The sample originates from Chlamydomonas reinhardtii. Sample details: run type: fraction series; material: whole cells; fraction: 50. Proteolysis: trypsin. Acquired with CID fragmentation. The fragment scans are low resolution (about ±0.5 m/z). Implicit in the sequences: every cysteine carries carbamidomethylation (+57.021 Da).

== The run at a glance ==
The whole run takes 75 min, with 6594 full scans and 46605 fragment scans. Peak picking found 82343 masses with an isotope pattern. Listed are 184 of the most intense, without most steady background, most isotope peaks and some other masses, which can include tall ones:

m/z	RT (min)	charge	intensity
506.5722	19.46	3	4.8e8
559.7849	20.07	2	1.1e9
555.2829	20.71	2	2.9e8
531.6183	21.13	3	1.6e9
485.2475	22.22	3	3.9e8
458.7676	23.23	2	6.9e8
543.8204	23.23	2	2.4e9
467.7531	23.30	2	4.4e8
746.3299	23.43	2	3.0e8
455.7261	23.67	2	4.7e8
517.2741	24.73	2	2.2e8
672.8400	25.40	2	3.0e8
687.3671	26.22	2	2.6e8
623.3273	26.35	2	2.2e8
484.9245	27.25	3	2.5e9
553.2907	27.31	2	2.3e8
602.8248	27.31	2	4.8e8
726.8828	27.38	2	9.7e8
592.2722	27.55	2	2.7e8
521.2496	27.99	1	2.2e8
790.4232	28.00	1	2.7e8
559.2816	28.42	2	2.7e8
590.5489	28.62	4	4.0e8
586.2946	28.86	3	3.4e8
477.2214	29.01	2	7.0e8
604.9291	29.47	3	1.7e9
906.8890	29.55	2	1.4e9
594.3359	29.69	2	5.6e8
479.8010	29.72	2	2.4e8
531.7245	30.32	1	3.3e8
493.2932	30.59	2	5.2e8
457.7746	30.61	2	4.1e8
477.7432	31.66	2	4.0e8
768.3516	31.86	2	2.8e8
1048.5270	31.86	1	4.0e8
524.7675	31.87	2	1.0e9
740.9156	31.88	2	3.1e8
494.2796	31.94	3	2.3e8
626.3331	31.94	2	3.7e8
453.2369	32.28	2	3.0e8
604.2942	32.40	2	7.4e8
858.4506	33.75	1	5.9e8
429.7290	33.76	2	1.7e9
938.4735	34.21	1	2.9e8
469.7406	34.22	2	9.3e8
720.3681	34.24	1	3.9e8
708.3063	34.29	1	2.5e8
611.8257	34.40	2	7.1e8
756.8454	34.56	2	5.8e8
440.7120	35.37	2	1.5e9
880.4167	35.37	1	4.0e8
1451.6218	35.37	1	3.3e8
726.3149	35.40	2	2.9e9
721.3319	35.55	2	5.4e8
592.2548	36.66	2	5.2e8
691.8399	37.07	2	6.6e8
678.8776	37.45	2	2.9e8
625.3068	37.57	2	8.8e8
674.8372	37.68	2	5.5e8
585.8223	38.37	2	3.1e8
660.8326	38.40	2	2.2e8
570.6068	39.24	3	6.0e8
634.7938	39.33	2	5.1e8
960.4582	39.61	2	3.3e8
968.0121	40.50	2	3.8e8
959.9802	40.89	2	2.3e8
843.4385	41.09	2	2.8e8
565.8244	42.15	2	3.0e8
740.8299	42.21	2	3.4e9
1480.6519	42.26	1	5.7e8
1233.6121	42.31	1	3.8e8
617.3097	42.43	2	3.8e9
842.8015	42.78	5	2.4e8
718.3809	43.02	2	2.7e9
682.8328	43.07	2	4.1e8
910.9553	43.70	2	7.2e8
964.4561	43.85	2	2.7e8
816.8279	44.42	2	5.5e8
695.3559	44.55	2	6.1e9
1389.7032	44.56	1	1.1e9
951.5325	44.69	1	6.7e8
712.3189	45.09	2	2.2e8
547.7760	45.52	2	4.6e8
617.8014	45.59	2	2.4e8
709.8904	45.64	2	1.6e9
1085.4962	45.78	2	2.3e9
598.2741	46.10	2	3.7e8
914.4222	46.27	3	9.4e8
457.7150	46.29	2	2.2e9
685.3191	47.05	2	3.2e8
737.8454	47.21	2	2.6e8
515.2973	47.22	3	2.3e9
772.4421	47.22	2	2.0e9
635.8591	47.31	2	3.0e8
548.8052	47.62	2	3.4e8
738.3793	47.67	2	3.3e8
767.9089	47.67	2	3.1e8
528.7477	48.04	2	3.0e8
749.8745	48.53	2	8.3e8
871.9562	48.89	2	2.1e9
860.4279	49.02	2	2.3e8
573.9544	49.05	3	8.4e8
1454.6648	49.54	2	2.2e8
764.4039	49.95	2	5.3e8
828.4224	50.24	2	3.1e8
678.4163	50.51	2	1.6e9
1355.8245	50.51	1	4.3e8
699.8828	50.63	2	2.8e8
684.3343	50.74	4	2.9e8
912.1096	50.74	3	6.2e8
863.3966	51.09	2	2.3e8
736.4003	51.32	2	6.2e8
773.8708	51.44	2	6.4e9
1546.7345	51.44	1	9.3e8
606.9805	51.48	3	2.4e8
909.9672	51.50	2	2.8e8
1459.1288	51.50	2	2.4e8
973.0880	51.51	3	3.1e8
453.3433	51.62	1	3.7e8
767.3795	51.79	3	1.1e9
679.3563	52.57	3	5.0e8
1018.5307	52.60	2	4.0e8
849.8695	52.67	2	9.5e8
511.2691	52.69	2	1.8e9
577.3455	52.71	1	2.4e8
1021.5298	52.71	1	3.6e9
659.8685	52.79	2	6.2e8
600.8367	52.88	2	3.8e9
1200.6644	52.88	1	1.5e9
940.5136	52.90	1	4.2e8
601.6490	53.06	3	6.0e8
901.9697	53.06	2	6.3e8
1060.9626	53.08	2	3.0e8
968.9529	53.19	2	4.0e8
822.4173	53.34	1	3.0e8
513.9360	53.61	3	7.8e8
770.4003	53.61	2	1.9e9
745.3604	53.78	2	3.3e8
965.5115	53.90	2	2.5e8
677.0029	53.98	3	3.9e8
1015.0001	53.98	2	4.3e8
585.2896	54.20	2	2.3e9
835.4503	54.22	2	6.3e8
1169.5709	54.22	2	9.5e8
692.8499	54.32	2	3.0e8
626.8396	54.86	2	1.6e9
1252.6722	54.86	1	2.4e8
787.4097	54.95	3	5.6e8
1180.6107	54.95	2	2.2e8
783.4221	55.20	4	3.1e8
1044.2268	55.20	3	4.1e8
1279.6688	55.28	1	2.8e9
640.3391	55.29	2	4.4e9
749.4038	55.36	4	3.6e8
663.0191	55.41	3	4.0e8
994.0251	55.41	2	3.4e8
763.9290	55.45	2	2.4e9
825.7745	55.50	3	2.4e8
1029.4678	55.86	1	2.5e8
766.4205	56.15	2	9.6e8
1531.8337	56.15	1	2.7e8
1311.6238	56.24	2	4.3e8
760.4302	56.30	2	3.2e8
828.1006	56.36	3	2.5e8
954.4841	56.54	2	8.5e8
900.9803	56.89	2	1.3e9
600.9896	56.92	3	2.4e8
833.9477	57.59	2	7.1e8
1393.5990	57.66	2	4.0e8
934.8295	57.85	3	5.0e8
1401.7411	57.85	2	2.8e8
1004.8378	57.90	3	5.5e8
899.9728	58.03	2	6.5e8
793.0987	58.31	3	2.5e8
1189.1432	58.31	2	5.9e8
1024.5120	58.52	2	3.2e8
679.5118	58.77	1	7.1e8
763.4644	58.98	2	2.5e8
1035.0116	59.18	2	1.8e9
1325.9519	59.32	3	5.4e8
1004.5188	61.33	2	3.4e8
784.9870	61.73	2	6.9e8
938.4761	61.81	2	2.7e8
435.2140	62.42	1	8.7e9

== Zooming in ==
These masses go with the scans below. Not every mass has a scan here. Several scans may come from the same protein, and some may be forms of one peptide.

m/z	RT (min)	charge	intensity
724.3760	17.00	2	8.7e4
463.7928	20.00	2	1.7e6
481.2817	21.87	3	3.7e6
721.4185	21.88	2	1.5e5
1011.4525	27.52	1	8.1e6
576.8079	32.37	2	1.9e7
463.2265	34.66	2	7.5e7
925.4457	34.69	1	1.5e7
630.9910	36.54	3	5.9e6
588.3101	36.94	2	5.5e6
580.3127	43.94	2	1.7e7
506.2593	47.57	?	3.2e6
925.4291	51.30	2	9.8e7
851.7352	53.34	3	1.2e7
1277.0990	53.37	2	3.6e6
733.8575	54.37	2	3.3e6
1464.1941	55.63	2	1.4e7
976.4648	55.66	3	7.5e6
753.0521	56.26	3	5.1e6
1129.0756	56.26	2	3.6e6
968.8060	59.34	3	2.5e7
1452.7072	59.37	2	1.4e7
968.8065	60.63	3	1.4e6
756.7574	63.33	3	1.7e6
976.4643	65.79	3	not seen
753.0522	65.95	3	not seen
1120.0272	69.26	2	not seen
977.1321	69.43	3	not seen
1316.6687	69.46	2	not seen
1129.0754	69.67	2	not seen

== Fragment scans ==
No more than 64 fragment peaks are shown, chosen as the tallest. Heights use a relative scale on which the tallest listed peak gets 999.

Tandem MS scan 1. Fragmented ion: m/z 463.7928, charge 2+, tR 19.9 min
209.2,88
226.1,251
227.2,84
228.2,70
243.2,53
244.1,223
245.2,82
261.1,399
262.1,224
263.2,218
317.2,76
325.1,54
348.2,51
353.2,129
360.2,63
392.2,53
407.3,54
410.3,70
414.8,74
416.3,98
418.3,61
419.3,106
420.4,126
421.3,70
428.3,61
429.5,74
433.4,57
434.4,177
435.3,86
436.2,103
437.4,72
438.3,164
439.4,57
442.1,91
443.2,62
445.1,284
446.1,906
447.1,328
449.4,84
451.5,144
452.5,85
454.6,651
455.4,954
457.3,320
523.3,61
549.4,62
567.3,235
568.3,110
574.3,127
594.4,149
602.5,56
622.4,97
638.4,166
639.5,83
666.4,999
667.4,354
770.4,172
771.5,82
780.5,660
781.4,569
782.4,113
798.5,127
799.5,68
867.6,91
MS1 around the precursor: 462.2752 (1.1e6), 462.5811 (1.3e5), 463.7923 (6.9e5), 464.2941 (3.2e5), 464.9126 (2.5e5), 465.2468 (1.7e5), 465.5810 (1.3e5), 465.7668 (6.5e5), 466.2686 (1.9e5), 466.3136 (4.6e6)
Marked peaks: y2 +NK 261.1, y3 +V 360.2, y5 +LT 574.3, y7 +PV 770.4, b3 +RPV 353.2, b5 +LT 567.3, b6 +V 666.4, b7 +N 780.5, y2-H2O 243.2, y2-NH3 244.1, b5-H2O 549.4, a2 226.1, a4 438.3, a6 638.4, precursor-H2O²⁺ 454.6, b5 13C 568.3, b6 13C 667.4, y7 13C 771.5
Rank 1: RPVLTVNK [98%]
Protein: Elongation factor Tu, chloroplastic (CHLRE_12g516200v5, A8JHX9)

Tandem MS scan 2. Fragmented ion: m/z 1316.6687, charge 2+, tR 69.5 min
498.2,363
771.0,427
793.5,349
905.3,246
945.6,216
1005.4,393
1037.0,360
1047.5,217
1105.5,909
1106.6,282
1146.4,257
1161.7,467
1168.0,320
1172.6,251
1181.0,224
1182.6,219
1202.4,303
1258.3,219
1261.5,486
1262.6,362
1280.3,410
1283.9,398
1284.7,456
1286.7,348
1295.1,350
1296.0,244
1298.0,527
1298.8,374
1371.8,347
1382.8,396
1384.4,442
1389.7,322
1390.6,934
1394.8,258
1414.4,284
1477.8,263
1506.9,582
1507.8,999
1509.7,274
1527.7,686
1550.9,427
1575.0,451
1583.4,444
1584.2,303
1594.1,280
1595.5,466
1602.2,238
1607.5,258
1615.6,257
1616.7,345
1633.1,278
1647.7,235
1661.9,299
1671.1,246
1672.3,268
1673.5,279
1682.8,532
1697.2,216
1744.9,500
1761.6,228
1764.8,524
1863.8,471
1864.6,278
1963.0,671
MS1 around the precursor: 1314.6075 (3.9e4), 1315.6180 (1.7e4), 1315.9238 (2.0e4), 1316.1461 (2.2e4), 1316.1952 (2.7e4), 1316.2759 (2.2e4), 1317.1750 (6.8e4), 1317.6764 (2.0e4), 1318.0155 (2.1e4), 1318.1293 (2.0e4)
Marked peaks: y8 945.6, y9 +C 1105.5, y12 +EGV 1390.6, y15 +DCV 1764.8, y16 +V 1863.8, y17 +V 1963.0, b13 1371.8, b15 +GV 1527.7, b15-H2O 1509.7, y9 13C 1106.6, y16 13C 1864.6
Rank 1: ITDGALVVVDCVEGVCVQTETVLR [90%]
Protein: Elongation factor Tu, chloroplastic (CHLRE_12g516200v5, A8JHX9)

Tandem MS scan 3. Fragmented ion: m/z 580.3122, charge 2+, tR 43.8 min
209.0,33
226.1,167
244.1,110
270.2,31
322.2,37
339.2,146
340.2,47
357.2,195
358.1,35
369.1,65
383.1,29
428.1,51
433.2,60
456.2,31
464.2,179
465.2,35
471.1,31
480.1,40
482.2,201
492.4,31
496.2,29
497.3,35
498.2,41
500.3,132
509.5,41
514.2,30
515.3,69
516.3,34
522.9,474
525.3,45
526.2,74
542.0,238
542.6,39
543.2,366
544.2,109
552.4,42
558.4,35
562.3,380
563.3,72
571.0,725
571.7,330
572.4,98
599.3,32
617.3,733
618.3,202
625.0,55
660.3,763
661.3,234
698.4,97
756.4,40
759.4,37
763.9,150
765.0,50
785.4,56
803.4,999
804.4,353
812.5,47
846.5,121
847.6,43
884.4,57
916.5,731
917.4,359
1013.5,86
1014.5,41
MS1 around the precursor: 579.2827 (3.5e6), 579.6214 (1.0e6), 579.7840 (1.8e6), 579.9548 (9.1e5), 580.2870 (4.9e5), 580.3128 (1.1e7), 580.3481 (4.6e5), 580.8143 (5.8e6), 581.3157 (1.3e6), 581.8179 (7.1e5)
Marked peaks: y5 617.3, y6 +W 803.4, y7 +L 916.5, y8²⁺ +K 522.9, b2 +DK 244.1, b3 +L 357.2, b4 +W 543.2, b7 +PML 884.4, b8 +E 1013.5, y5-H2O 599.3, y6-H2O 785.4, b2-H2O 226.1, b3-H2O 339.2, b4-H2O 525.3, b4-NH3 526.2, a4 515.3, precursor-H2O²⁺ 571.0, b3 13C 358.1, b4 13C 544.2, y5 13C 618.3, y6 13C 804.4, y7 13C 917.4, b8 13C 1014.5
Rank 1: DKLWPMLEK [99%]
Protein: Elongation factor Tu, chloroplastic (CHLRE_12g516200v5, A8JHX9)

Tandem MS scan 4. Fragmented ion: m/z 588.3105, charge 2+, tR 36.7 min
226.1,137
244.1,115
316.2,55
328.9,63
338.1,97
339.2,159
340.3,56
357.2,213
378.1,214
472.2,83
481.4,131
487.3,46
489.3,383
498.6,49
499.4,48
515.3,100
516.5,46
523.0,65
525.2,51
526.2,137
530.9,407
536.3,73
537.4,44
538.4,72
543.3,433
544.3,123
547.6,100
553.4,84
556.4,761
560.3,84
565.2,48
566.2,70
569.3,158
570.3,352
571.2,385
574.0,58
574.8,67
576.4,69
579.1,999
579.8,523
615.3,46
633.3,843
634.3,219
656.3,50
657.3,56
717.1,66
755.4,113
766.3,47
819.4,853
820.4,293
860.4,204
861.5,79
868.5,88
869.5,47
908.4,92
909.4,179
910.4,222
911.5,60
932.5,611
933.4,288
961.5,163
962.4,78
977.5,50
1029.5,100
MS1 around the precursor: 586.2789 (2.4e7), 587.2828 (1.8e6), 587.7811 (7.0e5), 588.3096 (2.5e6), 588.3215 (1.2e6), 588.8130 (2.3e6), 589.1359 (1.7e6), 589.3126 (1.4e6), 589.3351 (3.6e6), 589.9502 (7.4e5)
Relative to scan 3, this peptide measures about 16.00 Da heavier. The peaks in common include scan 3's b2, b3 and b4. Moved by the same mass, divided by the ion's charge: scan 3's b8 to 1029.5, y5 to 633.3, y6 to 819.4, y7 to 932.5, y8²⁺ to 530.9.
Marked peaks: y4 536.3, y5 +P 633.3, y6 +W 819.4, y7 +L 932.5, y8²⁺ +K 530.9, b2 +DK 244.1, b3 +L 357.2, b4 +W 543.3, b8 1029.5, y5-H2O 615.3, b2-H2O 226.1, b3-H2O 339.2, b4-H2O 525.2, b4-NH3 526.2, a4 or b8²⁺ 515.3, precursor-H2O²⁺ 579.1, b4 13C 544.3, y5 13C 634.3, y6 13C 820.4, y7 13C 933.4
Rank 1: DKLWPM(+15.99)LEK [99%]
Protein: Elongation factor Tu, chloroplastic (CHLRE_12g516200v5, A8JHX9)

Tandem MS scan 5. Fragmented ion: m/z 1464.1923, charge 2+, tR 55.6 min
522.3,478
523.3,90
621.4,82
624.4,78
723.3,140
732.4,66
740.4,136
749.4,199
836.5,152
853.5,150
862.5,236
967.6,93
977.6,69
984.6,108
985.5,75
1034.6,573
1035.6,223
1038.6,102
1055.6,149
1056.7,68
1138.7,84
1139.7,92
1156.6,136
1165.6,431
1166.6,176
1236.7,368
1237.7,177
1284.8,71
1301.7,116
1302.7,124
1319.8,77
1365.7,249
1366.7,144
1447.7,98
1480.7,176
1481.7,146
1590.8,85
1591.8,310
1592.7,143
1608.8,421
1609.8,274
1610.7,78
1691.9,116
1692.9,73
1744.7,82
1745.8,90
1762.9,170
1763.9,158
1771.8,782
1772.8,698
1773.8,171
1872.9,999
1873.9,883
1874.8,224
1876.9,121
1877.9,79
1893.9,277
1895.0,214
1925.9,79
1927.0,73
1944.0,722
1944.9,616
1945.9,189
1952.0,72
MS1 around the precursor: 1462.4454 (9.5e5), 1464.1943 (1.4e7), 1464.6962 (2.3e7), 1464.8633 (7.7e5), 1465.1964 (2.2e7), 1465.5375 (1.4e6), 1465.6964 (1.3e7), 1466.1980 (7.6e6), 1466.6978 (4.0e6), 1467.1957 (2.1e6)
Marked peaks: y4 522.3, y5 +V 621.4, y6 +Q 749.4, y7 +I 862.5, y8 +D 977.6, y9 +G 1034.6, y10 +M 1165.6, y11 +A 1236.7, y12 +E 1365.7, y13 +D 1480.7, y14 +Q 1608.8, y15 +Y 1771.8, y16 +T 1872.9, y17 +A 1944.0, b7 740.4, b8 +I 853.5, b9 +M 984.6, b10 +A 1055.6, b11 +T 1156.6, b12 +Y 1319.8, b13 +Q 1447.7, b15 +DE 1691.9, b16 +A 1762.9, b17 +M 1893.9, y6-NH3 732.4, y14-H2O 1590.8, y14-NH3 1591.8, y17-H2O 1925.9, y23-H2O²⁺ 1284.8, b6-NH3 624.4, b7-NH3 723.3, b8-NH3 836.5, b9-NH3 967.6, b10-NH3 1038.6, b11-H2O 1138.7, b11-NH3 1139.7, b12-H2O 1301.7, b12-NH3 1302.7, b17-NH3 1876.9, y4 13C 523.3, b9 13C 985.5, y9 13C 1035.6, b10 13C 1056.7, y10 13C 1166.6, y11 13C 1237.7, y12 13C 1366.7, y13 13C 1481.7, y14-NH3 13C 1592.7, y14 13C 1609.8, b15 13C 1692.9, b16 13C 1763.9, y15 13C 1772.8, y16 13C 1873.9, b17-NH3 13C 1877.9, b17 13C 1895.0, y17 13C 1944.9
Rank 1: VIENANVIMATYQDEAMGDIQVYPDK [99%]
Protein: Elongation factor Tu, chloroplastic (CHLRE_12g516200v5, A8JHX9)

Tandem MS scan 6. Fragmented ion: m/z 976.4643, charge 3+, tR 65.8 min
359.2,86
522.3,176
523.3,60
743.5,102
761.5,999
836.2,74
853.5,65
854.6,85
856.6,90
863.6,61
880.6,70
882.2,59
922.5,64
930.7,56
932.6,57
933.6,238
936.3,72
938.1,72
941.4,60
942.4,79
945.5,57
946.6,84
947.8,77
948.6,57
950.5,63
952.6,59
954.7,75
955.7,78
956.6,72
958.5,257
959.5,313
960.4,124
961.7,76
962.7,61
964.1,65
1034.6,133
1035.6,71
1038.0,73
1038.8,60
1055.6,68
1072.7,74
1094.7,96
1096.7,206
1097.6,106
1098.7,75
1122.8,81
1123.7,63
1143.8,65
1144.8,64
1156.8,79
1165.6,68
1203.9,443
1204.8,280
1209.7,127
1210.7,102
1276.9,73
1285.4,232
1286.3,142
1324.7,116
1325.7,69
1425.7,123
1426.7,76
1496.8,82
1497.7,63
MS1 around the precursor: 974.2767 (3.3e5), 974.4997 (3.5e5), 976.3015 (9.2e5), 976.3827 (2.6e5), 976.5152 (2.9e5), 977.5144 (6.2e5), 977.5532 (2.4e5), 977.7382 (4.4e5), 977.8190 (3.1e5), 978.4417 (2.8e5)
Same neutral mass as scan 5, at another charge, but 10 min later. Recurring here: scan 5's b8, b10, b11, y4, y9 and y10.
Marked peaks: y3 +PDK 359.2, y4 +Y 522.3, y9 1034.6, y10 +M 1165.6, y18²⁺ 1038.0, y19²⁺ +I 1094.7, b8 853.5, b10 +MA 1055.6, b11 +T 1156.8, b16²⁺ 882.2, b22²⁺ 1203.9, b23²⁺ +Y 1285.4, y8-H2O 959.5, b24-H2O²⁺ 1324.7, y4 13C 523.3, y8-H2O 13C 960.4, y9 13C 1035.6
Rank 1: VIENANVIMATYQDEAMGDIQVYPDK [90%]
Protein: Elongation factor Tu, chloroplastic (CHLRE_12g516200v5, A8JHX9)

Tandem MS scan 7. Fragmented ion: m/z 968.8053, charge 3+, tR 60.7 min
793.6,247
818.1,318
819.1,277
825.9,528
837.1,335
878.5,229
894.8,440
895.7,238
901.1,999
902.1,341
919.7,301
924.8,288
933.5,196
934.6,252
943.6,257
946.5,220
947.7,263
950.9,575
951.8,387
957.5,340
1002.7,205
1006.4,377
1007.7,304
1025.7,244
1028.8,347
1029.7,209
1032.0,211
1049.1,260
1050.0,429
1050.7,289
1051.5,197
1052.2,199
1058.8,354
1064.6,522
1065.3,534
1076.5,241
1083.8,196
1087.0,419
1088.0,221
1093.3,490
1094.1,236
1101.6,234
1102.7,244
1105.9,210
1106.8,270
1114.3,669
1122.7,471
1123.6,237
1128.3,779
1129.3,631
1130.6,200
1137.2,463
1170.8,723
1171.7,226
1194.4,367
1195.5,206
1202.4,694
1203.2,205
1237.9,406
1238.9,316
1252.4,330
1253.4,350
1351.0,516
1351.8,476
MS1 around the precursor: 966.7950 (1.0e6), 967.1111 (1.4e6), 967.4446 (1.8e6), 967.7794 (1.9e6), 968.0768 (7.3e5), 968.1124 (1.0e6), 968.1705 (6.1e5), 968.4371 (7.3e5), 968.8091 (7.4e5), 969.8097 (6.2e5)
Marked peaks: y9 933.5, y15²⁺ 793.6, y16²⁺ +S 837.1, y17²⁺ +D 894.8, y18²⁺ +I 950.9, y20²⁺ +NL 1064.6, y21²⁺ +V 1114.3, y22²⁺ +L 1170.8, y23²⁺ +Y 1252.4
Rank 1: DGNDYLVNLIDSPGHVDFSSEVTAALR [99%]
Protein: Elongation factor Tu, chloroplastic (CHLRE_12g516200v5, A8JHX9)

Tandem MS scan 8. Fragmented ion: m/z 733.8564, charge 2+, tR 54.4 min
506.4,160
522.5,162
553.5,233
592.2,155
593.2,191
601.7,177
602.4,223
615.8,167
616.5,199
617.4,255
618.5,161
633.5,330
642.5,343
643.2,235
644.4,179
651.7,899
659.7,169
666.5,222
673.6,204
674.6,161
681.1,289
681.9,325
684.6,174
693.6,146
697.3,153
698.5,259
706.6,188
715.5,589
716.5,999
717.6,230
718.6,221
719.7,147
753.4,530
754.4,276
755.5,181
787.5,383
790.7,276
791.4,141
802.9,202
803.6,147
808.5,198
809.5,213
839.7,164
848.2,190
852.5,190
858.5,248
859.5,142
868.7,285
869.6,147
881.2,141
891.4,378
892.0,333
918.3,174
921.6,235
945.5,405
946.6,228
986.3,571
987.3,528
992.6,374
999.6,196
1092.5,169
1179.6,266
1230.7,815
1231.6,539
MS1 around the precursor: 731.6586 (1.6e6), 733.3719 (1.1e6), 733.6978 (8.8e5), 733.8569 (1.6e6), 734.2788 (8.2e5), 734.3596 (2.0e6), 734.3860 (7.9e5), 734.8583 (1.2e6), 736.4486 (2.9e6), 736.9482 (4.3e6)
Marked peaks: y5 617.4, y7 +GL 787.5, y8 +A 858.5, y9 +S 945.5, y10 +F 1092.5, y11 +S 1179.6, b12 1230.7, y8 13C 859.5, y9 13C 946.6, b12 13C 1231.6
Rank 1: STVSFSAGLHGWAF [99%]
Protein: Elongation factor Tu, chloroplastic (CHLRE_12g516200v5, A8JHX9)

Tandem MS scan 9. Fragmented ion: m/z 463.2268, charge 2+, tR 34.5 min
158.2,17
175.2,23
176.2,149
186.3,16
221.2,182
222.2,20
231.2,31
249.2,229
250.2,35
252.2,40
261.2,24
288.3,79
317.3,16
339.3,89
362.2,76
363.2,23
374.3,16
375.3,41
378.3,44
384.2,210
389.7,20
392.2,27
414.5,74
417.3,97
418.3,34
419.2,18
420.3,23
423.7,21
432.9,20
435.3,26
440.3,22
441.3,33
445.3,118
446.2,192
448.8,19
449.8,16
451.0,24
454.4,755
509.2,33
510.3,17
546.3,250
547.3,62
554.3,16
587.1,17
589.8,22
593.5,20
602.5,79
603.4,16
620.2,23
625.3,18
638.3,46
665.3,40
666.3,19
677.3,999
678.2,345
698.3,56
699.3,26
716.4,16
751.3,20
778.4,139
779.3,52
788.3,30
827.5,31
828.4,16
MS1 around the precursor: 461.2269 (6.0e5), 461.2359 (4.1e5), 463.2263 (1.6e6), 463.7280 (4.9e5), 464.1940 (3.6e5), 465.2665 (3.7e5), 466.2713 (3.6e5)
Marked peaks: y1 +R 175.2, y2 +I 288.3, y3 +E 417.3, y4 +E 546.3, y5 +M 677.3, y5²⁺ 339.3, y6 +T 778.4, b2 +FT 249.2, b4 +ME 509.2, b5 +E 638.3, b2-H2O 231.2, b3-H2O 362.2, b5-H2O 620.2, a2 221.2, precursor-H2O²⁺ 454.4, y3 13C 418.3, y4 13C 547.3, y5 13C 678.2, y6 13C 779.3
Rank 1: FTMEEIR [99%]
Protein: Elongation factor Tu, chloroplastic (CHLRE_12g516200v5, A8JHX9)

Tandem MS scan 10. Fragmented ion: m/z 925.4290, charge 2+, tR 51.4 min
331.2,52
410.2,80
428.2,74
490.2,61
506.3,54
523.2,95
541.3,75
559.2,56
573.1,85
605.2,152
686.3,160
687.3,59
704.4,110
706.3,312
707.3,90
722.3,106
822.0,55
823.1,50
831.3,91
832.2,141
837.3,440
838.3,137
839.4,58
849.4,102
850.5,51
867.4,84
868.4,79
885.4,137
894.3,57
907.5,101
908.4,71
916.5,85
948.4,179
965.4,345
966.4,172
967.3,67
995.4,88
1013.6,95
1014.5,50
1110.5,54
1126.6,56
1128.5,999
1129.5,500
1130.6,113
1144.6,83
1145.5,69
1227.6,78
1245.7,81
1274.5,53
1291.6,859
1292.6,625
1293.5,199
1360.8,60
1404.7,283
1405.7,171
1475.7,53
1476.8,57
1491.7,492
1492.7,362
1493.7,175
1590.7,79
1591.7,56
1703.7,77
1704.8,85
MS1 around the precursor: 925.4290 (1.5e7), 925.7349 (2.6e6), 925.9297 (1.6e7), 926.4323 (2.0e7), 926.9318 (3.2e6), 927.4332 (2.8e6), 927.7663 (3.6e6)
Marked peaks: y4 490.2, y5 +D 605.2, y6 +T 706.3, y7 +M 837.3, y8 +Q 965.4, y9 +Y 1128.5, y10 +Y 1291.6, y11 +L 1404.7, y12 +S 1491.7, y14²⁺ +GI 831.3, b6 559.2, b7 +Y 722.3, b8 +Y 885.4, b9 +Q 1013.6, b10 +M 1144.6, b11 +T 1245.7, b12 +D 1360.8, b13 +D 1475.7, b14 +D 1590.7, b15 +L 1703.7, y8-NH3 948.4, y9-H2O 1110.5, y10-NH3 1274.5, b5-H2O 428.2, b6-H2O 541.3, b7-H2O 704.4, b8-H2O 867.4, b9-H2O 995.4, b10-H2O 1126.6, b11-H2O 1227.6, a4 331.2, precursor-H2O²⁺ 916.5, y6 13C 707.3, y7 13C 838.3, y8 13C 966.4, b9 13C 1014.5, y9 13C 1129.5, b10 13C 1145.5, y10 13C 1292.6, y11 13C 1405.7, b13 13C 1476.8, y12 13C 1492.7, b14 13C 1591.7, b15 13C 1704.8
Rank 1: STGISLYYQMTDDDLK [99%]
Protein: Elongation factor Tu, chloroplastic (CHLRE_12g516200v5, A8JHX9)

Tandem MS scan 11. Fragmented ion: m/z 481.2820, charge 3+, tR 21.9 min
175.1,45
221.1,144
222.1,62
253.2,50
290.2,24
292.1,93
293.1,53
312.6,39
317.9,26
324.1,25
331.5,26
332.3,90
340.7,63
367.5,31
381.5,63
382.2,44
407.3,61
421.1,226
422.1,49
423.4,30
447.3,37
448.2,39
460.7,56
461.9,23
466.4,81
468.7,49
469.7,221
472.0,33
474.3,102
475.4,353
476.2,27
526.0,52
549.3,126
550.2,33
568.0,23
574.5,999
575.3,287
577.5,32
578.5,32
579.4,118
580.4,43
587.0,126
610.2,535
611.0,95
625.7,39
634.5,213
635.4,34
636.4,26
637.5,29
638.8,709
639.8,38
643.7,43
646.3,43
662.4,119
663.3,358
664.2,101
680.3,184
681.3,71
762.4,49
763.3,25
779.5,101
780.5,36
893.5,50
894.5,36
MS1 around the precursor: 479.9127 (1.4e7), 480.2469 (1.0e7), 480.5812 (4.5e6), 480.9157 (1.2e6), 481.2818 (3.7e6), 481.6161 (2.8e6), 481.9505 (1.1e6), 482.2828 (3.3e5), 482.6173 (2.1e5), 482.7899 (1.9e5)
Marked peaks: y1 +R 175.1, y3 +MD 421.1, y4 +K 549.3, y5 +N 663.3, y6 +V 762.4, y10²⁺ 587.0, b4 466.4, b5 +L 579.4, b6 +T 680.3, b6²⁺ 340.7, b7 +V 779.5, b8 +N 893.5, b8²⁺ 447.3, b11²⁺ +KMD 634.5, y5-NH3 646.3, b2-NH3 253.2, b6-H2O 662.4, precursor-H2O³⁺ 475.4, y3 13C 422.1, y4 13C 550.2, b5 13C 580.4, y5 13C 664.2, b6 13C 681.3, y6 13C 763.3, b7 13C 780.5, b8 13C 894.5
Rank 1: IRPVLTVNKMDR [99%]
Protein: Elongation factor Tu, chloroplastic (CHLRE_12g516200v5, A8JHX9)

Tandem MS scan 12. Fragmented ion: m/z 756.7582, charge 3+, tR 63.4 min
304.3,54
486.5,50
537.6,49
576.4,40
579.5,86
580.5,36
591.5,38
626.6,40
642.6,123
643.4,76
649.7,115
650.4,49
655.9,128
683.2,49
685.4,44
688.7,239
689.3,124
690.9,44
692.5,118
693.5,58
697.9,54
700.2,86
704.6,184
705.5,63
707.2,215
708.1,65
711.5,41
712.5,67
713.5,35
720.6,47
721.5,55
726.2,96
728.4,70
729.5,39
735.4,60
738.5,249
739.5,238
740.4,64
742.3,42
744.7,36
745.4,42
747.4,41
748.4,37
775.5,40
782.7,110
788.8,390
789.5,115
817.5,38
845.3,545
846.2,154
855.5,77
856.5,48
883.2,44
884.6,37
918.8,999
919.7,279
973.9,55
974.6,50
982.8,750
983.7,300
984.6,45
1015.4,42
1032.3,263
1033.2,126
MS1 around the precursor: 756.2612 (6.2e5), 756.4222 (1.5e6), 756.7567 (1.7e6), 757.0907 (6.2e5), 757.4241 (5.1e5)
Marked peaks: y5 591.5, y6 +I 704.6, y7 +I 817.5, y9²⁺ +KQ 537.6, y11²⁺ +PI 642.6, y12²⁺ +E 707.2, y13²⁺ +Y 788.8, y14²⁺ +I 845.3, y15²⁺ +F 918.8, y16²⁺ +Q 982.8, y17²⁺ +V 1032.3, y17³⁺ 688.7, b3 +GFV 304.3, b5 +QF 579.5, b6 +I 692.5, b7 +Y 855.5, b12²⁺ 726.2, b13²⁺ +I 782.7, b5 13C 580.5, b6 13C 693.5, y6 13C 705.5, b7 13C 856.5
Rank 1: GFVQFIYEPIKQIIELAMK picked at isotope +1 [98%]
Protein: Elongation factor Tu, chloroplastic (CHLRE_12g516200v5, A8JHX9)

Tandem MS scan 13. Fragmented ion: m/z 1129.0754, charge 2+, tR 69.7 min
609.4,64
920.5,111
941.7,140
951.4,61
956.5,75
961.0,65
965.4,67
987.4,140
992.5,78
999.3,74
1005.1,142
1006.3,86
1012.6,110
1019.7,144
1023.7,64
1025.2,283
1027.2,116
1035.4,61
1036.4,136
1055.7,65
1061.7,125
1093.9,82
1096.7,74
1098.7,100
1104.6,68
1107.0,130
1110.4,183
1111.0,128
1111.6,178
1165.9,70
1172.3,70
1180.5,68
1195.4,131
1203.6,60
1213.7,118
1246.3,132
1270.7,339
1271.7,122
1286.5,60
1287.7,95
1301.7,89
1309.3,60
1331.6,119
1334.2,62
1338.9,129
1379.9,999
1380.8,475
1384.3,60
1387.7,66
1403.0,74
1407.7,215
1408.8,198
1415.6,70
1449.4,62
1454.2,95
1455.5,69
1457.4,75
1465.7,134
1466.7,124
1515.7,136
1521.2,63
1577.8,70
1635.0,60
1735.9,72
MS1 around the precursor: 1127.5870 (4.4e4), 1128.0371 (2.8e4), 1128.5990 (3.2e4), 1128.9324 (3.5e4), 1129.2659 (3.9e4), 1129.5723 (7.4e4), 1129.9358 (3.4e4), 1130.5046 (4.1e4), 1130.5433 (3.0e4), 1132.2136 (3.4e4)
Marked peaks: y8 956.5, y10 +WA 1213.7, y11 +G 1270.7, y12 +H 1407.7, y14 +GL 1577.8, y19²⁺ 1035.4, b6 609.4, b10 987.4, b13 +GWA 1301.7, y11 13C 1271.7, y12 13C 1408.8
Rank 1: STVSFSAGLHGWAFTLTTFAR [99%]
Protein: Elongation factor Tu, chloroplastic (CHLRE_12g516200v5, A8JHX9)

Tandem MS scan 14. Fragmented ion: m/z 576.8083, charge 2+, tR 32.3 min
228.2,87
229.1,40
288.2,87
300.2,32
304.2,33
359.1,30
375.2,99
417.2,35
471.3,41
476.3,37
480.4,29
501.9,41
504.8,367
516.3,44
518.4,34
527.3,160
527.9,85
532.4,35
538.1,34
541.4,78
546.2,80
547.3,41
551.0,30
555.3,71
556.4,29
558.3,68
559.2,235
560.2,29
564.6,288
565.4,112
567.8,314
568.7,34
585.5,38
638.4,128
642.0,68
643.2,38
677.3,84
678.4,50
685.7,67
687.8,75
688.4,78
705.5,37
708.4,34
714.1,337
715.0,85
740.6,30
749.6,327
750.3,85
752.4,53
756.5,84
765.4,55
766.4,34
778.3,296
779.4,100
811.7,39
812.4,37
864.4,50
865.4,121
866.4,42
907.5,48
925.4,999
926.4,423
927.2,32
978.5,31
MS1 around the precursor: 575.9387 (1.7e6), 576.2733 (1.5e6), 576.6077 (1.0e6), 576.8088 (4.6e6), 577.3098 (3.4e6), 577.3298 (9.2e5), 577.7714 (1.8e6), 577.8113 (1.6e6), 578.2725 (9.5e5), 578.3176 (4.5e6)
Compared with scan 9, the neutral mass is about 227.16 Da heavier. Shared peaks include scan 9's y2, y3, y4, y5 and y6. Shifted by that mass: that scan's b2 to 476.3 (b4 here), b5 to 865.4 (b7 here).
Marked peaks: y2 +IR 288.2, y3 +E 417.2, y4 +E 546.2, y5 +M 677.3, y6 +T 778.3, y7 +F 925.4, y8²⁺ +K 527.3, b2 +VK 228.2, b3 +F 375.2, b4 +T 476.3, b7 +MEE 865.4, b8 +I 978.5, y7-H2O 907.5, a6 708.4, precursor-H2O²⁺ 567.8, y6 13C 779.4, b7 13C 866.4, y7 13C 926.4
Rank 1: VKFTMEEIR [99%]
Protein: Elongation factor Tu, chloroplastic (CHLRE_12g516200v5, A8JHX9)

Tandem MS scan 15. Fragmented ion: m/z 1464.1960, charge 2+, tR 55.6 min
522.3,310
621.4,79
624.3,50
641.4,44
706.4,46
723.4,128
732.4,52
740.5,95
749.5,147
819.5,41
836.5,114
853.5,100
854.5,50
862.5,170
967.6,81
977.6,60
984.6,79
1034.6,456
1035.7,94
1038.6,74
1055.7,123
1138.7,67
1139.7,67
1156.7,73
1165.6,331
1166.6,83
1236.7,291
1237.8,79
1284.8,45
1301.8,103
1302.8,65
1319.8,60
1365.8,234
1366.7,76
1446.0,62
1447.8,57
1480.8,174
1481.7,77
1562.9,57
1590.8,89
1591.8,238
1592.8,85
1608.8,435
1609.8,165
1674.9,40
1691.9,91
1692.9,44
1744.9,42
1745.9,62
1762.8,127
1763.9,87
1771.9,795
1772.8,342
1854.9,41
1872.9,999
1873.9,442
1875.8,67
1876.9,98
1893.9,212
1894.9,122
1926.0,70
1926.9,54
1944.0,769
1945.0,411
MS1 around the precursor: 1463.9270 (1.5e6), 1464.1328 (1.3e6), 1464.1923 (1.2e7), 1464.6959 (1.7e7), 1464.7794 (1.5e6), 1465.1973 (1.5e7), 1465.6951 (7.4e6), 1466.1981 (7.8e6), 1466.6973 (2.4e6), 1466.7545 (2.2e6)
The same neutral mass as scan 6, in a different charge state, but 10 min earlier. The peaks in common include scan 6's b8, b10, b11, y4, y9 and y10.
Marked peaks: y4 522.3, y5 +V 621.4, y6 +Q 749.5, y7 +I 862.5, y8 +D 977.6, y9 +G 1034.6, y10 +M 1165.6, y11 +A 1236.7, y12 +E 1365.8, y13 +D 1480.8, y14 +Q 1608.8, y15 +Y 1771.9, y16 +T 1872.9, y17 +A 1944.0, b6 641.4, b7 +V 740.5, b8 +I 853.5, b9 +M 984.6, b10 +A 1055.7, b11 +T 1156.7, b12 +Y 1319.8, b13 +Q 1447.8, b14 +D 1562.9, b15 +E 1691.9, b16 +A 1762.8, b17 +M 1893.9, y14-H2O 1590.8, y14-NH3 1591.8, y16-H2O 1854.9, y17-H2O 1926.0, y23-H2O²⁺ 1284.8, b6-NH3 624.3, b7-NH3 723.4, b8-NH3 836.5, b9-NH3 967.6, b10-NH3 1038.6, b11-H2O 1138.7, b11-NH3 1139.7, b12-H2O 1301.8, b15-NH3 1674.9, b16-H2O 1744.9, b16-NH3 1745.9, b17-H2O 1875.8, b17-NH3 1876.9, b8 13C 854.5, y9 13C 1035.7, y10 13C 1166.6, y11 13C 1237.8, y12 13C 1366.7, y13 13C 1481.7, y14-NH3 13C 1592.8, y14 13C 1609.8, b15 13C 1692.9, b16 13C 1763.9, y15 13C 1772.8, y16 13C 1873.9, b17 13C 1894.9, y17 13C 1945.0
Rank 1: VIENANVIMATYQDEAMGDIQVYPDK [99%]
Protein: Elongation factor Tu, chloroplastic (CHLRE_12g516200v5, A8JHX9)

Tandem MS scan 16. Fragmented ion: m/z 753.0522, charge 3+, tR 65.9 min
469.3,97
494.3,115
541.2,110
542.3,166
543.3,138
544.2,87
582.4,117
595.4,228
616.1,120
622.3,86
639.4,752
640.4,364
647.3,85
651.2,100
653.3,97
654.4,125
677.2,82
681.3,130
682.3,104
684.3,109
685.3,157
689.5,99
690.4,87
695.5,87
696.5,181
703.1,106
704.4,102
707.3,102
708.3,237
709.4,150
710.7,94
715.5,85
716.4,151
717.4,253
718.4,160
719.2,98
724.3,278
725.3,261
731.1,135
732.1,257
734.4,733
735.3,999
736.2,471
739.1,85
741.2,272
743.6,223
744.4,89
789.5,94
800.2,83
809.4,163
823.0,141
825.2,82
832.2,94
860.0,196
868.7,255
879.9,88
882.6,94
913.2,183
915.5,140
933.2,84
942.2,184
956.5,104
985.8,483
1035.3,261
Marked peaks: y5 595.4, y6 +L 708.3, y7 +T 809.4, y8 +F 956.5, y12²⁺ 704.4, y14²⁺ +GL 789.5, y15²⁺ +A 825.2, y16²⁺ +S 868.7, y17²⁺ +F 942.2, y18²⁺ +S 985.8, y19²⁺ +V 1035.3, b17²⁺ 882.6, y4 or b10²⁺ 494.3
Rank 1: STVSFSAGLHGWAFTLTTFAR [99%]
Protein: Elongation factor Tu, chloroplastic (CHLRE_12g516200v5, A8JHX9)

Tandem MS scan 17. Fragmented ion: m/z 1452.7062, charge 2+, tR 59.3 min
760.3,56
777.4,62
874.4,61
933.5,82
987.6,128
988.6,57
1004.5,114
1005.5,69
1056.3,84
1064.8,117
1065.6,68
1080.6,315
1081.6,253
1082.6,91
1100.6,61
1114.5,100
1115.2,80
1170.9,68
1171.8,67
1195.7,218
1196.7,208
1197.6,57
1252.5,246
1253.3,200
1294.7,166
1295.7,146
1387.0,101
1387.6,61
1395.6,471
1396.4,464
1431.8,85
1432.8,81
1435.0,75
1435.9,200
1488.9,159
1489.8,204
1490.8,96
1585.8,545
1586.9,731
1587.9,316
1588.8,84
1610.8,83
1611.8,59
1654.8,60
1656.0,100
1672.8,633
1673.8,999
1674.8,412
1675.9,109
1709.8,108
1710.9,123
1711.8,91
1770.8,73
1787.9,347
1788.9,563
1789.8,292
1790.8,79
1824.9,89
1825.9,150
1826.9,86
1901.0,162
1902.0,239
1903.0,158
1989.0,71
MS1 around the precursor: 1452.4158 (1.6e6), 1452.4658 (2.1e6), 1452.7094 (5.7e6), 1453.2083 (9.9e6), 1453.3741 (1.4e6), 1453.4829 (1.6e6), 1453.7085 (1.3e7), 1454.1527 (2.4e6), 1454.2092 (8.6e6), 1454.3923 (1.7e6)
The same neutral mass as scan 7, in a different charge state. Shared peaks include scan 7's y9, y21²⁺ and y22²⁺.
Marked peaks: y9 933.5, y10 +F 1080.6, y11 +D 1195.7, y12 +V 1294.7, y13 +H 1431.8, y14 +G 1488.9, y15 +P 1585.8, y16 +S 1672.8, y17 +D 1787.9, y18 +I 1901.0, y21²⁺ +VNL 1114.5, y22²⁺ +L 1170.9, y26²⁺ 1395.6, b7 777.4, b9 +NL 1004.5, b15 1610.8, b16 +V 1709.8, b17 +D 1824.9, y16-H2O 1654.8, y17-NH3 1770.8, b7-NH3 760.3, b8-NH3 874.4, b9-NH3 987.6, b10-NH3 1100.6, b9-NH3 13C 988.6, b9 13C 1005.5, y10 13C 1081.6, y11 13C 1196.7, y12 13C 1295.7, y13 13C 1432.8, b15 13C 1611.8, b16 13C 1710.9
Rank 1: DGNDYLVNLIDSPGHVDFSSEVTAALR [99%]
Protein: Elongation factor Tu, chloroplastic (CHLRE_12g516200v5, A8JHX9)

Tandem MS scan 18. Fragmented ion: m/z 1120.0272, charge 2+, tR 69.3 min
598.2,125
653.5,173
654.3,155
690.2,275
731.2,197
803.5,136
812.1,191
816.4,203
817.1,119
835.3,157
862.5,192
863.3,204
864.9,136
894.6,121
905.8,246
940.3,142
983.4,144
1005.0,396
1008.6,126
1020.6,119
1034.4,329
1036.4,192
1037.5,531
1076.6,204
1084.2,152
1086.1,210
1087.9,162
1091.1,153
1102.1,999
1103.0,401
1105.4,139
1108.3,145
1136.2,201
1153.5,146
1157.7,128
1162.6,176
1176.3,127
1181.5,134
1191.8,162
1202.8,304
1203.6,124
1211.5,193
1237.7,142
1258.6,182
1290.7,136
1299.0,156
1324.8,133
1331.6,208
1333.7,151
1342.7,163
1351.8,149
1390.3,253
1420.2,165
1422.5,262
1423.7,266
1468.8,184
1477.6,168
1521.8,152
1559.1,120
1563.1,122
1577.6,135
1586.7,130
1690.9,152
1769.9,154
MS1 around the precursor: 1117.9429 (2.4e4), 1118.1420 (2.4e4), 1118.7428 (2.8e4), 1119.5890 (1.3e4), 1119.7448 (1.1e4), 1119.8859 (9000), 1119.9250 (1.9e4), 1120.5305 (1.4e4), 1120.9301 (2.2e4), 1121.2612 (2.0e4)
Marked peaks: y5 653.5, y6 +Y 816.4, y10 1202.8, y11 +E 1331.6, b8 1036.4, b12 1422.5, b11-H2O 1333.7, b15-H2O 1769.9, a8 1008.6, y10 13C 1203.6, b12 13C 1423.7
Rank 1: CFLELMLEGEEAYTTYLR picked at isotope +1 [40%]
Protein: Elongation factor Tu, chloroplastic (CHLRE_12g516200v5, A8JHX9), if the peptide is right

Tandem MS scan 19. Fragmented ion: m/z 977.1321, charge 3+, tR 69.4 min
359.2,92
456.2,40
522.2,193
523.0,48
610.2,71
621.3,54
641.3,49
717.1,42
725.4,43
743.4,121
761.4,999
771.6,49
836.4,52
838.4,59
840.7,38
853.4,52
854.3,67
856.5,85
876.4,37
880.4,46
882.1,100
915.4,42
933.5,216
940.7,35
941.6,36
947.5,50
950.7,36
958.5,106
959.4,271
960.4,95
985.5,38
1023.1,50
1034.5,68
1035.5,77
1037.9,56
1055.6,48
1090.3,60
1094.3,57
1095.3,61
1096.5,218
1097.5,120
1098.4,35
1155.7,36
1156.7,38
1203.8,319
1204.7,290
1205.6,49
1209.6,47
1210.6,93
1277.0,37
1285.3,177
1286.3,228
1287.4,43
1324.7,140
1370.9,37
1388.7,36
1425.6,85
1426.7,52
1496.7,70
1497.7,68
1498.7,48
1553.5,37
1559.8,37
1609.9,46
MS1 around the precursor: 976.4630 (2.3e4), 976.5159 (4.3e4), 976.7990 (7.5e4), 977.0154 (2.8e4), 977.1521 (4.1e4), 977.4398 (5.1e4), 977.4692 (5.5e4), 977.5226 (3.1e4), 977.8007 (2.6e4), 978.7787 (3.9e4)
Marked peaks: y3 +PDK 359.2, y4 +Y 522.2, y5 +V 621.3, y9 1034.5, y18²⁺ 1037.9, b4 456.2, b6 +AN 641.3, b8 +VI 853.4, b10 +MA 1055.6, b11 +T 1156.7, b16²⁺ 882.1, b17²⁺ +M 947.5, b22²⁺ 1203.8, b23²⁺ +Y 1285.3, y8-H2O 959.4, b8-NH3 836.4, b24-H2O²⁺ 1324.7, y8-H2O 13C 960.4
Rank 1: VIENANVIMATYQDEAMGDIQVYPDK picked at isotope +2 [90%]
Protein: Elongation factor Tu, chloroplastic (CHLRE_12g516200v5, A8JHX9)

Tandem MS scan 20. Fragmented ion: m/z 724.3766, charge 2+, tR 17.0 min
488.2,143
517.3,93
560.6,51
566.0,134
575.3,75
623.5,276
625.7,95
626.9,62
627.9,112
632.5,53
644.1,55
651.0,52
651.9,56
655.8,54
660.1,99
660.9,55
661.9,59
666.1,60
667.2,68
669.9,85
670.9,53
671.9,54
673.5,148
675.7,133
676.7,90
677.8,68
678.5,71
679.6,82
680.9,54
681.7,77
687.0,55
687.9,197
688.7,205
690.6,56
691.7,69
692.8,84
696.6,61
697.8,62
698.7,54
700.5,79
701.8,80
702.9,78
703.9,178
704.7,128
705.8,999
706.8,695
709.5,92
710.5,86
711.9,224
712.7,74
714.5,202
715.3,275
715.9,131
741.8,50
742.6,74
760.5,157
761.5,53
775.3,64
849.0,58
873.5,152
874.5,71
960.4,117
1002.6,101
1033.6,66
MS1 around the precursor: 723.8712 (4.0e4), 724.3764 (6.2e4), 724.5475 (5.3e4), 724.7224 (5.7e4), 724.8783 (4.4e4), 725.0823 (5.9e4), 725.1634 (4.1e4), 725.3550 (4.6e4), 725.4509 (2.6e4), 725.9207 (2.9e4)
Marked peaks: y4 488.2, y6 +GK 673.5, y7 +S 760.5, y8 +L 873.5, y9 +E 1002.6, y10²⁺ +K 566.0, y11²⁺ +D 623.5, b5 575.3, b7 +LS 775.3, b9 +GK 960.4, precursor-H2O²⁺ 715.3, y7 13C 761.5, y8 13C 874.5
Rank 1: SDDKELSGKPLMK [99%]
Protein: Elongation factor Tu, chloroplastic (CHLRE_12g516200v5, A8JHX9)

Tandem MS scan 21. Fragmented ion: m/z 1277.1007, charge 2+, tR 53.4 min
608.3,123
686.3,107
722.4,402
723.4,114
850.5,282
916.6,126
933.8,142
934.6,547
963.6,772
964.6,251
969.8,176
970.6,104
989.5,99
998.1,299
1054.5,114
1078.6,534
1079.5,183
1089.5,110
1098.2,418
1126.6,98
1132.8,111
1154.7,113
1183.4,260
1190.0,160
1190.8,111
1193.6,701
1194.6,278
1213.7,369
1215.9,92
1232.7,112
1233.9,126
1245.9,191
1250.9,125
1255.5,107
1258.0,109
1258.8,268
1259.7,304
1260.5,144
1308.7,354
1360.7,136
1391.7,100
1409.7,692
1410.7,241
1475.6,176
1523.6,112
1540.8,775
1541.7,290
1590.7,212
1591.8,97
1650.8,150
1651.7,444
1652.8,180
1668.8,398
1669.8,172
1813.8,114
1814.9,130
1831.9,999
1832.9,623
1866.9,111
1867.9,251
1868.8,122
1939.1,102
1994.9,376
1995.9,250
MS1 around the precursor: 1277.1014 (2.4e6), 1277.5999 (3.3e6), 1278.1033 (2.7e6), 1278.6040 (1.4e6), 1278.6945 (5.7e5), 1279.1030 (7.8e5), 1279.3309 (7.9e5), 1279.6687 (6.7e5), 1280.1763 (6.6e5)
Relative to scan 10, the neutral mass is about 703.34 Da heavier. Shared peaks include scan 10's b12, b13 and b14. Moved by the same mass: scan 10's y4 to 1193.6 (y10 here), y5 to 1308.7 (y11 here), y6 to 1409.7 (y12 here), y7 to 1540.8 (y13 here), y8 to 1668.8 (y14 here).
Marked peaks: y5 608.3, y6 +N 722.4, y7 +K 850.5, y8 +L 963.6, y9 +D 1078.6, y10 +D 1193.6, y11 +D 1308.7, y12 +T 1409.7, y13 +M 1540.8, y14 +Q 1668.8, y15 +Y 1831.9, y16 +Y 1994.9, y16²⁺ 998.1, y17²⁺ +L 1054.5, y18²⁺ +S 1098.2, y19²⁺ +I 1154.7, y20²⁺ +G 1183.4, y21²⁺ +T 1233.9, b12 1360.7, b13 +D 1475.6, b14 +D 1590.7, y12-H2O 1391.7, y14-H2O 1650.8, y14-NH3 1651.7, b10-H2O 1126.6, y15²⁺ or b16²⁺ 916.6, b16-H2O or y15-H2O 1813.8, y6 13C 723.4, y8 13C 964.6, y9 13C 1079.5, y10 13C 1194.6, y12 13C 1410.7, y13 13C 1541.7, b14 13C 1591.8, y14-NH3 13C 1652.8, y14 13C 1669.8, y15 13C 1832.9, y16 13C 1995.9
Rank 1: STGISLYYQMTDDDLKNFTGQR [99%]
Protein: Elongation factor Tu, chloroplastic (CHLRE_12g516200v5, A8JHX9)

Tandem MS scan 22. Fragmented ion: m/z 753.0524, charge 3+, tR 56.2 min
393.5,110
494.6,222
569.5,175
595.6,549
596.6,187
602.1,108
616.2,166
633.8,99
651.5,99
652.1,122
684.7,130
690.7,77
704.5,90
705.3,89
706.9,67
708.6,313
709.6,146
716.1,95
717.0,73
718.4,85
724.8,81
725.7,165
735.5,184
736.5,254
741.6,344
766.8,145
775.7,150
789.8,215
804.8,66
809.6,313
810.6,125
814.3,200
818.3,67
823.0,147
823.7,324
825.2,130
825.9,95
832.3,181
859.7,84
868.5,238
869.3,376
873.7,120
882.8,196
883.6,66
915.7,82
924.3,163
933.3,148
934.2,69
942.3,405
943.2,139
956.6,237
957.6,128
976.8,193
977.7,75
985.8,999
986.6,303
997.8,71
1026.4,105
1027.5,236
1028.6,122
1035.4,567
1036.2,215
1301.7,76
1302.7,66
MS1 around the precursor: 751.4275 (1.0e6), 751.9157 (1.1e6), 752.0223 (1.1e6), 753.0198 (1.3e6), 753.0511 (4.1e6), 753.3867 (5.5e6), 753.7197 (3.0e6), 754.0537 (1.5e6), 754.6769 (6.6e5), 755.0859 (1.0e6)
The same precursor as scan 16, but 10 min earlier. Shared peaks include that scan's y8, y12²⁺, y14²⁺, y15²⁺, y16²⁺, y17²⁺, y18²⁺ and y19²⁺.
Marked peaks: y3 +FAR 393.5, y5 +TT 595.6, y6 +L 708.6, y7 +T 809.6, y8 +F 956.6, y9 +A 1027.5, y12²⁺ +HGW 704.5, y14²⁺ +GL 789.8, y15²⁺ +A 825.2, y16²⁺ +S 868.5, y17²⁺ +F 942.3, y18²⁺ +S 985.8, y19²⁺ +V 1035.4, b12²⁺ 616.2, b13 +A 1301.7, b13²⁺ 651.5, b15²⁺ +FT 775.7, b16²⁺ +L 832.3, b17²⁺ +T 882.8, b14-H2O²⁺ 716.1, b17-H2O²⁺ 873.7, b18-H2O²⁺ 924.3, b19-H2O²⁺ 997.8, b10²⁺ or y4 494.6, b18²⁺ or y17-H2O²⁺ 933.3, y5 13C 596.6, y6 13C 709.6, y7 13C 810.6, y8 13C 957.6, y9 13C 1028.6, b13 13C 1302.7
Rank 1: STVSFSAGLHGWAFTLTTFAR [99%]
Protein: Elongation factor Tu, chloroplastic (CHLRE_12g516200v5, A8JHX9)

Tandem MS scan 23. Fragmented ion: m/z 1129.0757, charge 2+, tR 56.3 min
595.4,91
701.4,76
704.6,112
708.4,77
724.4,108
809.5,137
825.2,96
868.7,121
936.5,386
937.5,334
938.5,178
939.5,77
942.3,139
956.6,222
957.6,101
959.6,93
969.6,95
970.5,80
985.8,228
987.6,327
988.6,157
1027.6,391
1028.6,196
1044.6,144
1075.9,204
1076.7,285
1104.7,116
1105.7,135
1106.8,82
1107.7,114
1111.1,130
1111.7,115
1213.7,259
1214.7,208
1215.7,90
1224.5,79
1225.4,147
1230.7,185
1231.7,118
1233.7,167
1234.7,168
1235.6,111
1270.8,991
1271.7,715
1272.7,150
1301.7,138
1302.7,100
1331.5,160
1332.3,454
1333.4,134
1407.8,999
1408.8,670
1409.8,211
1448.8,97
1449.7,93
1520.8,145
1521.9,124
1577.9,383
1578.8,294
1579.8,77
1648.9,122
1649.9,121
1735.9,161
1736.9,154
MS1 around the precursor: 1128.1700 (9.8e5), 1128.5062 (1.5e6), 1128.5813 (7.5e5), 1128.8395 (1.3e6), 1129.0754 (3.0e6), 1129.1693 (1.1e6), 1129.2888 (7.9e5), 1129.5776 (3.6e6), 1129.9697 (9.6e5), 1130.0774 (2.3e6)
Same precursor as scan 13, but 13 min earlier. Shared peaks include scan 13's b10, b13, y8, y10, y11, y12 and y14.
Marked peaks: y5 595.4, y6 +L 708.4, y7 +T 809.5, y8 +F 956.6, y9 +A 1027.6, y10 +W 1213.7, y11 +G 1270.8, y12 +H 1407.8, y12²⁺ 704.6, y13 +L 1520.8, y14 +G 1577.9, y15 +A 1648.9, y15²⁺ 825.2, y16 +S 1735.9, y16²⁺ 868.7, y17²⁺ +F 942.3, y18²⁺ +S 985.8, b10 987.6, b11 +G 1044.6, b12 +W 1230.7, b13 +A 1301.7, b14 +F 1448.8, b10-H2O 969.6, y8 13C 957.6, b10 13C 988.6, y9 13C 1028.6, y10 13C 1214.7, b12 13C 1231.7, y11 13C 1271.7, b13 13C 1302.7, y12 13C 1408.8, b14 13C 1449.7, y13 13C 1521.9, y14 13C 1578.8, y15 13C 1649.9, y16 13C 1736.9
Rank 1: STVSFSAGLHGWAFTLTTFAR [99%]
Protein: Elongation factor Tu, chloroplastic (CHLRE_12g516200v5, A8JHX9)

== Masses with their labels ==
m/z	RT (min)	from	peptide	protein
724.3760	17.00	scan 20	SDDKELSGKPLMK	Elongation factor Tu, chloroplastic (A8JHX9)
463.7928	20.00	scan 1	RPVLTVNK	Elongation factor Tu, chloroplastic (A8JHX9)
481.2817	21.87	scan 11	IRPVLTVNKMDR	Elongation factor Tu, chloroplastic (A8JHX9)
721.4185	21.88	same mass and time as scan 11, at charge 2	IRPVLTVNKMDR	Elongation factor Tu, chloroplastic (A8JHX9)
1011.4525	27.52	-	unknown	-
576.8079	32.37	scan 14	VKFTMEEIR	Elongation factor Tu, chloroplastic (A8JHX9)
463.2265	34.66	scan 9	FTMEEIR	Elongation factor Tu, chloroplastic (A8JHX9)
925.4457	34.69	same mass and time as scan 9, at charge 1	FTMEEIR	Elongation factor Tu, chloroplastic (A8JHX9)
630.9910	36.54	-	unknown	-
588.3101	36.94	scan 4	DKLWPM(+15.99)LEK	Elongation factor Tu, chloroplastic (A8JHX9)
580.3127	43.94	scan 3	DKLWPMLEK	Elongation factor Tu, chloroplastic (A8JHX9)
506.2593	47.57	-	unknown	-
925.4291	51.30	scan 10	STGISLYYQMTDDDLK	Elongation factor Tu, chloroplastic (A8JHX9)
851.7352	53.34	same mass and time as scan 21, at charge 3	STGISLYYQMTDDDLKNFTGQR	Elongation factor Tu, chloroplastic (A8JHX9)
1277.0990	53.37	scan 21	STGISLYYQMTDDDLKNFTGQR	Elongation factor Tu, chloroplastic (A8JHX9)
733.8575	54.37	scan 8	STVSFSAGLHGWAF	Elongation factor Tu, chloroplastic (A8JHX9)
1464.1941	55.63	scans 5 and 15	VIENANVIMATYQDEAMGDIQVYPDK	Elongation factor Tu, chloroplastic (A8JHX9)
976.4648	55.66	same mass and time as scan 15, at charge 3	VIENANVIMATYQDEAMGDIQVYPDK	Elongation factor Tu, chloroplastic (A8JHX9)
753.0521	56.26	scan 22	STVSFSAGLHGWAFTLTTFAR	Elongation factor Tu, chloroplastic (A8JHX9)
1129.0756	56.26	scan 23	STVSFSAGLHGWAFTLTTFAR	Elongation factor Tu, chloroplastic (A8JHX9)
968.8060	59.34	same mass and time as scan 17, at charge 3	DGNDYLVNLIDSPGHVDFSSEVTAALR	Elongation factor Tu, chloroplastic (A8JHX9)
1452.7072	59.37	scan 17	DGNDYLVNLIDSPGHVDFSSEVTAALR	Elongation factor Tu, chloroplastic (A8JHX9)
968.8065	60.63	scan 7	DGNDYLVNLIDSPGHVDFSSEVTAALR	Elongation factor Tu, chloroplastic (A8JHX9)
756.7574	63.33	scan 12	GFVQFIYEPIKQIIELAMK picked at isotope +1	Elongation factor Tu, chloroplastic (A8JHX9)
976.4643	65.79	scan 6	VIENANVIMATYQDEAMGDIQVYPDK	Elongation factor Tu, chloroplastic (A8JHX9)
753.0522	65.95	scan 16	STVSFSAGLHGWAFTLTTFAR	Elongation factor Tu, chloroplastic (A8JHX9)
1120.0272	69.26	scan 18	CFLELMLEGEEAYTTYLR picked at isotope +1 (only a guess)	Elongation factor Tu, chloroplastic (A8JHX9), if the peptide is right
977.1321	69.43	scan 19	VIENANVIMATYQDEAMGDIQVYPDK picked at isotope +2	Elongation factor Tu, chloroplastic (A8JHX9)
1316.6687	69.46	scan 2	ITDGALVVVDCVEGVCVQTETVLR	Elongation factor Tu, chloroplastic (A8JHX9)
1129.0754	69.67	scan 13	STVSFSAGLHGWAFTLTTFAR	Elongation factor Tu, chloroplastic (A8JHX9)

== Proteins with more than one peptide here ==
- Scans 1, 2, 3, 4, 5, 6, 7, 8, 9, 10, 11, 12, 13, 14, 15, 16, 17, 19, 20, 21, 22 and 23: 14 peptides of Elongation factor Tu, chloroplastic (CHLRE_12g516200v5, A8JHX9). These scans cover residues 2-10, 72-144, 151-162, 181-227, 270-288, 292-300 and 309-321 of its 845 residues. Scan 18 may belong here too.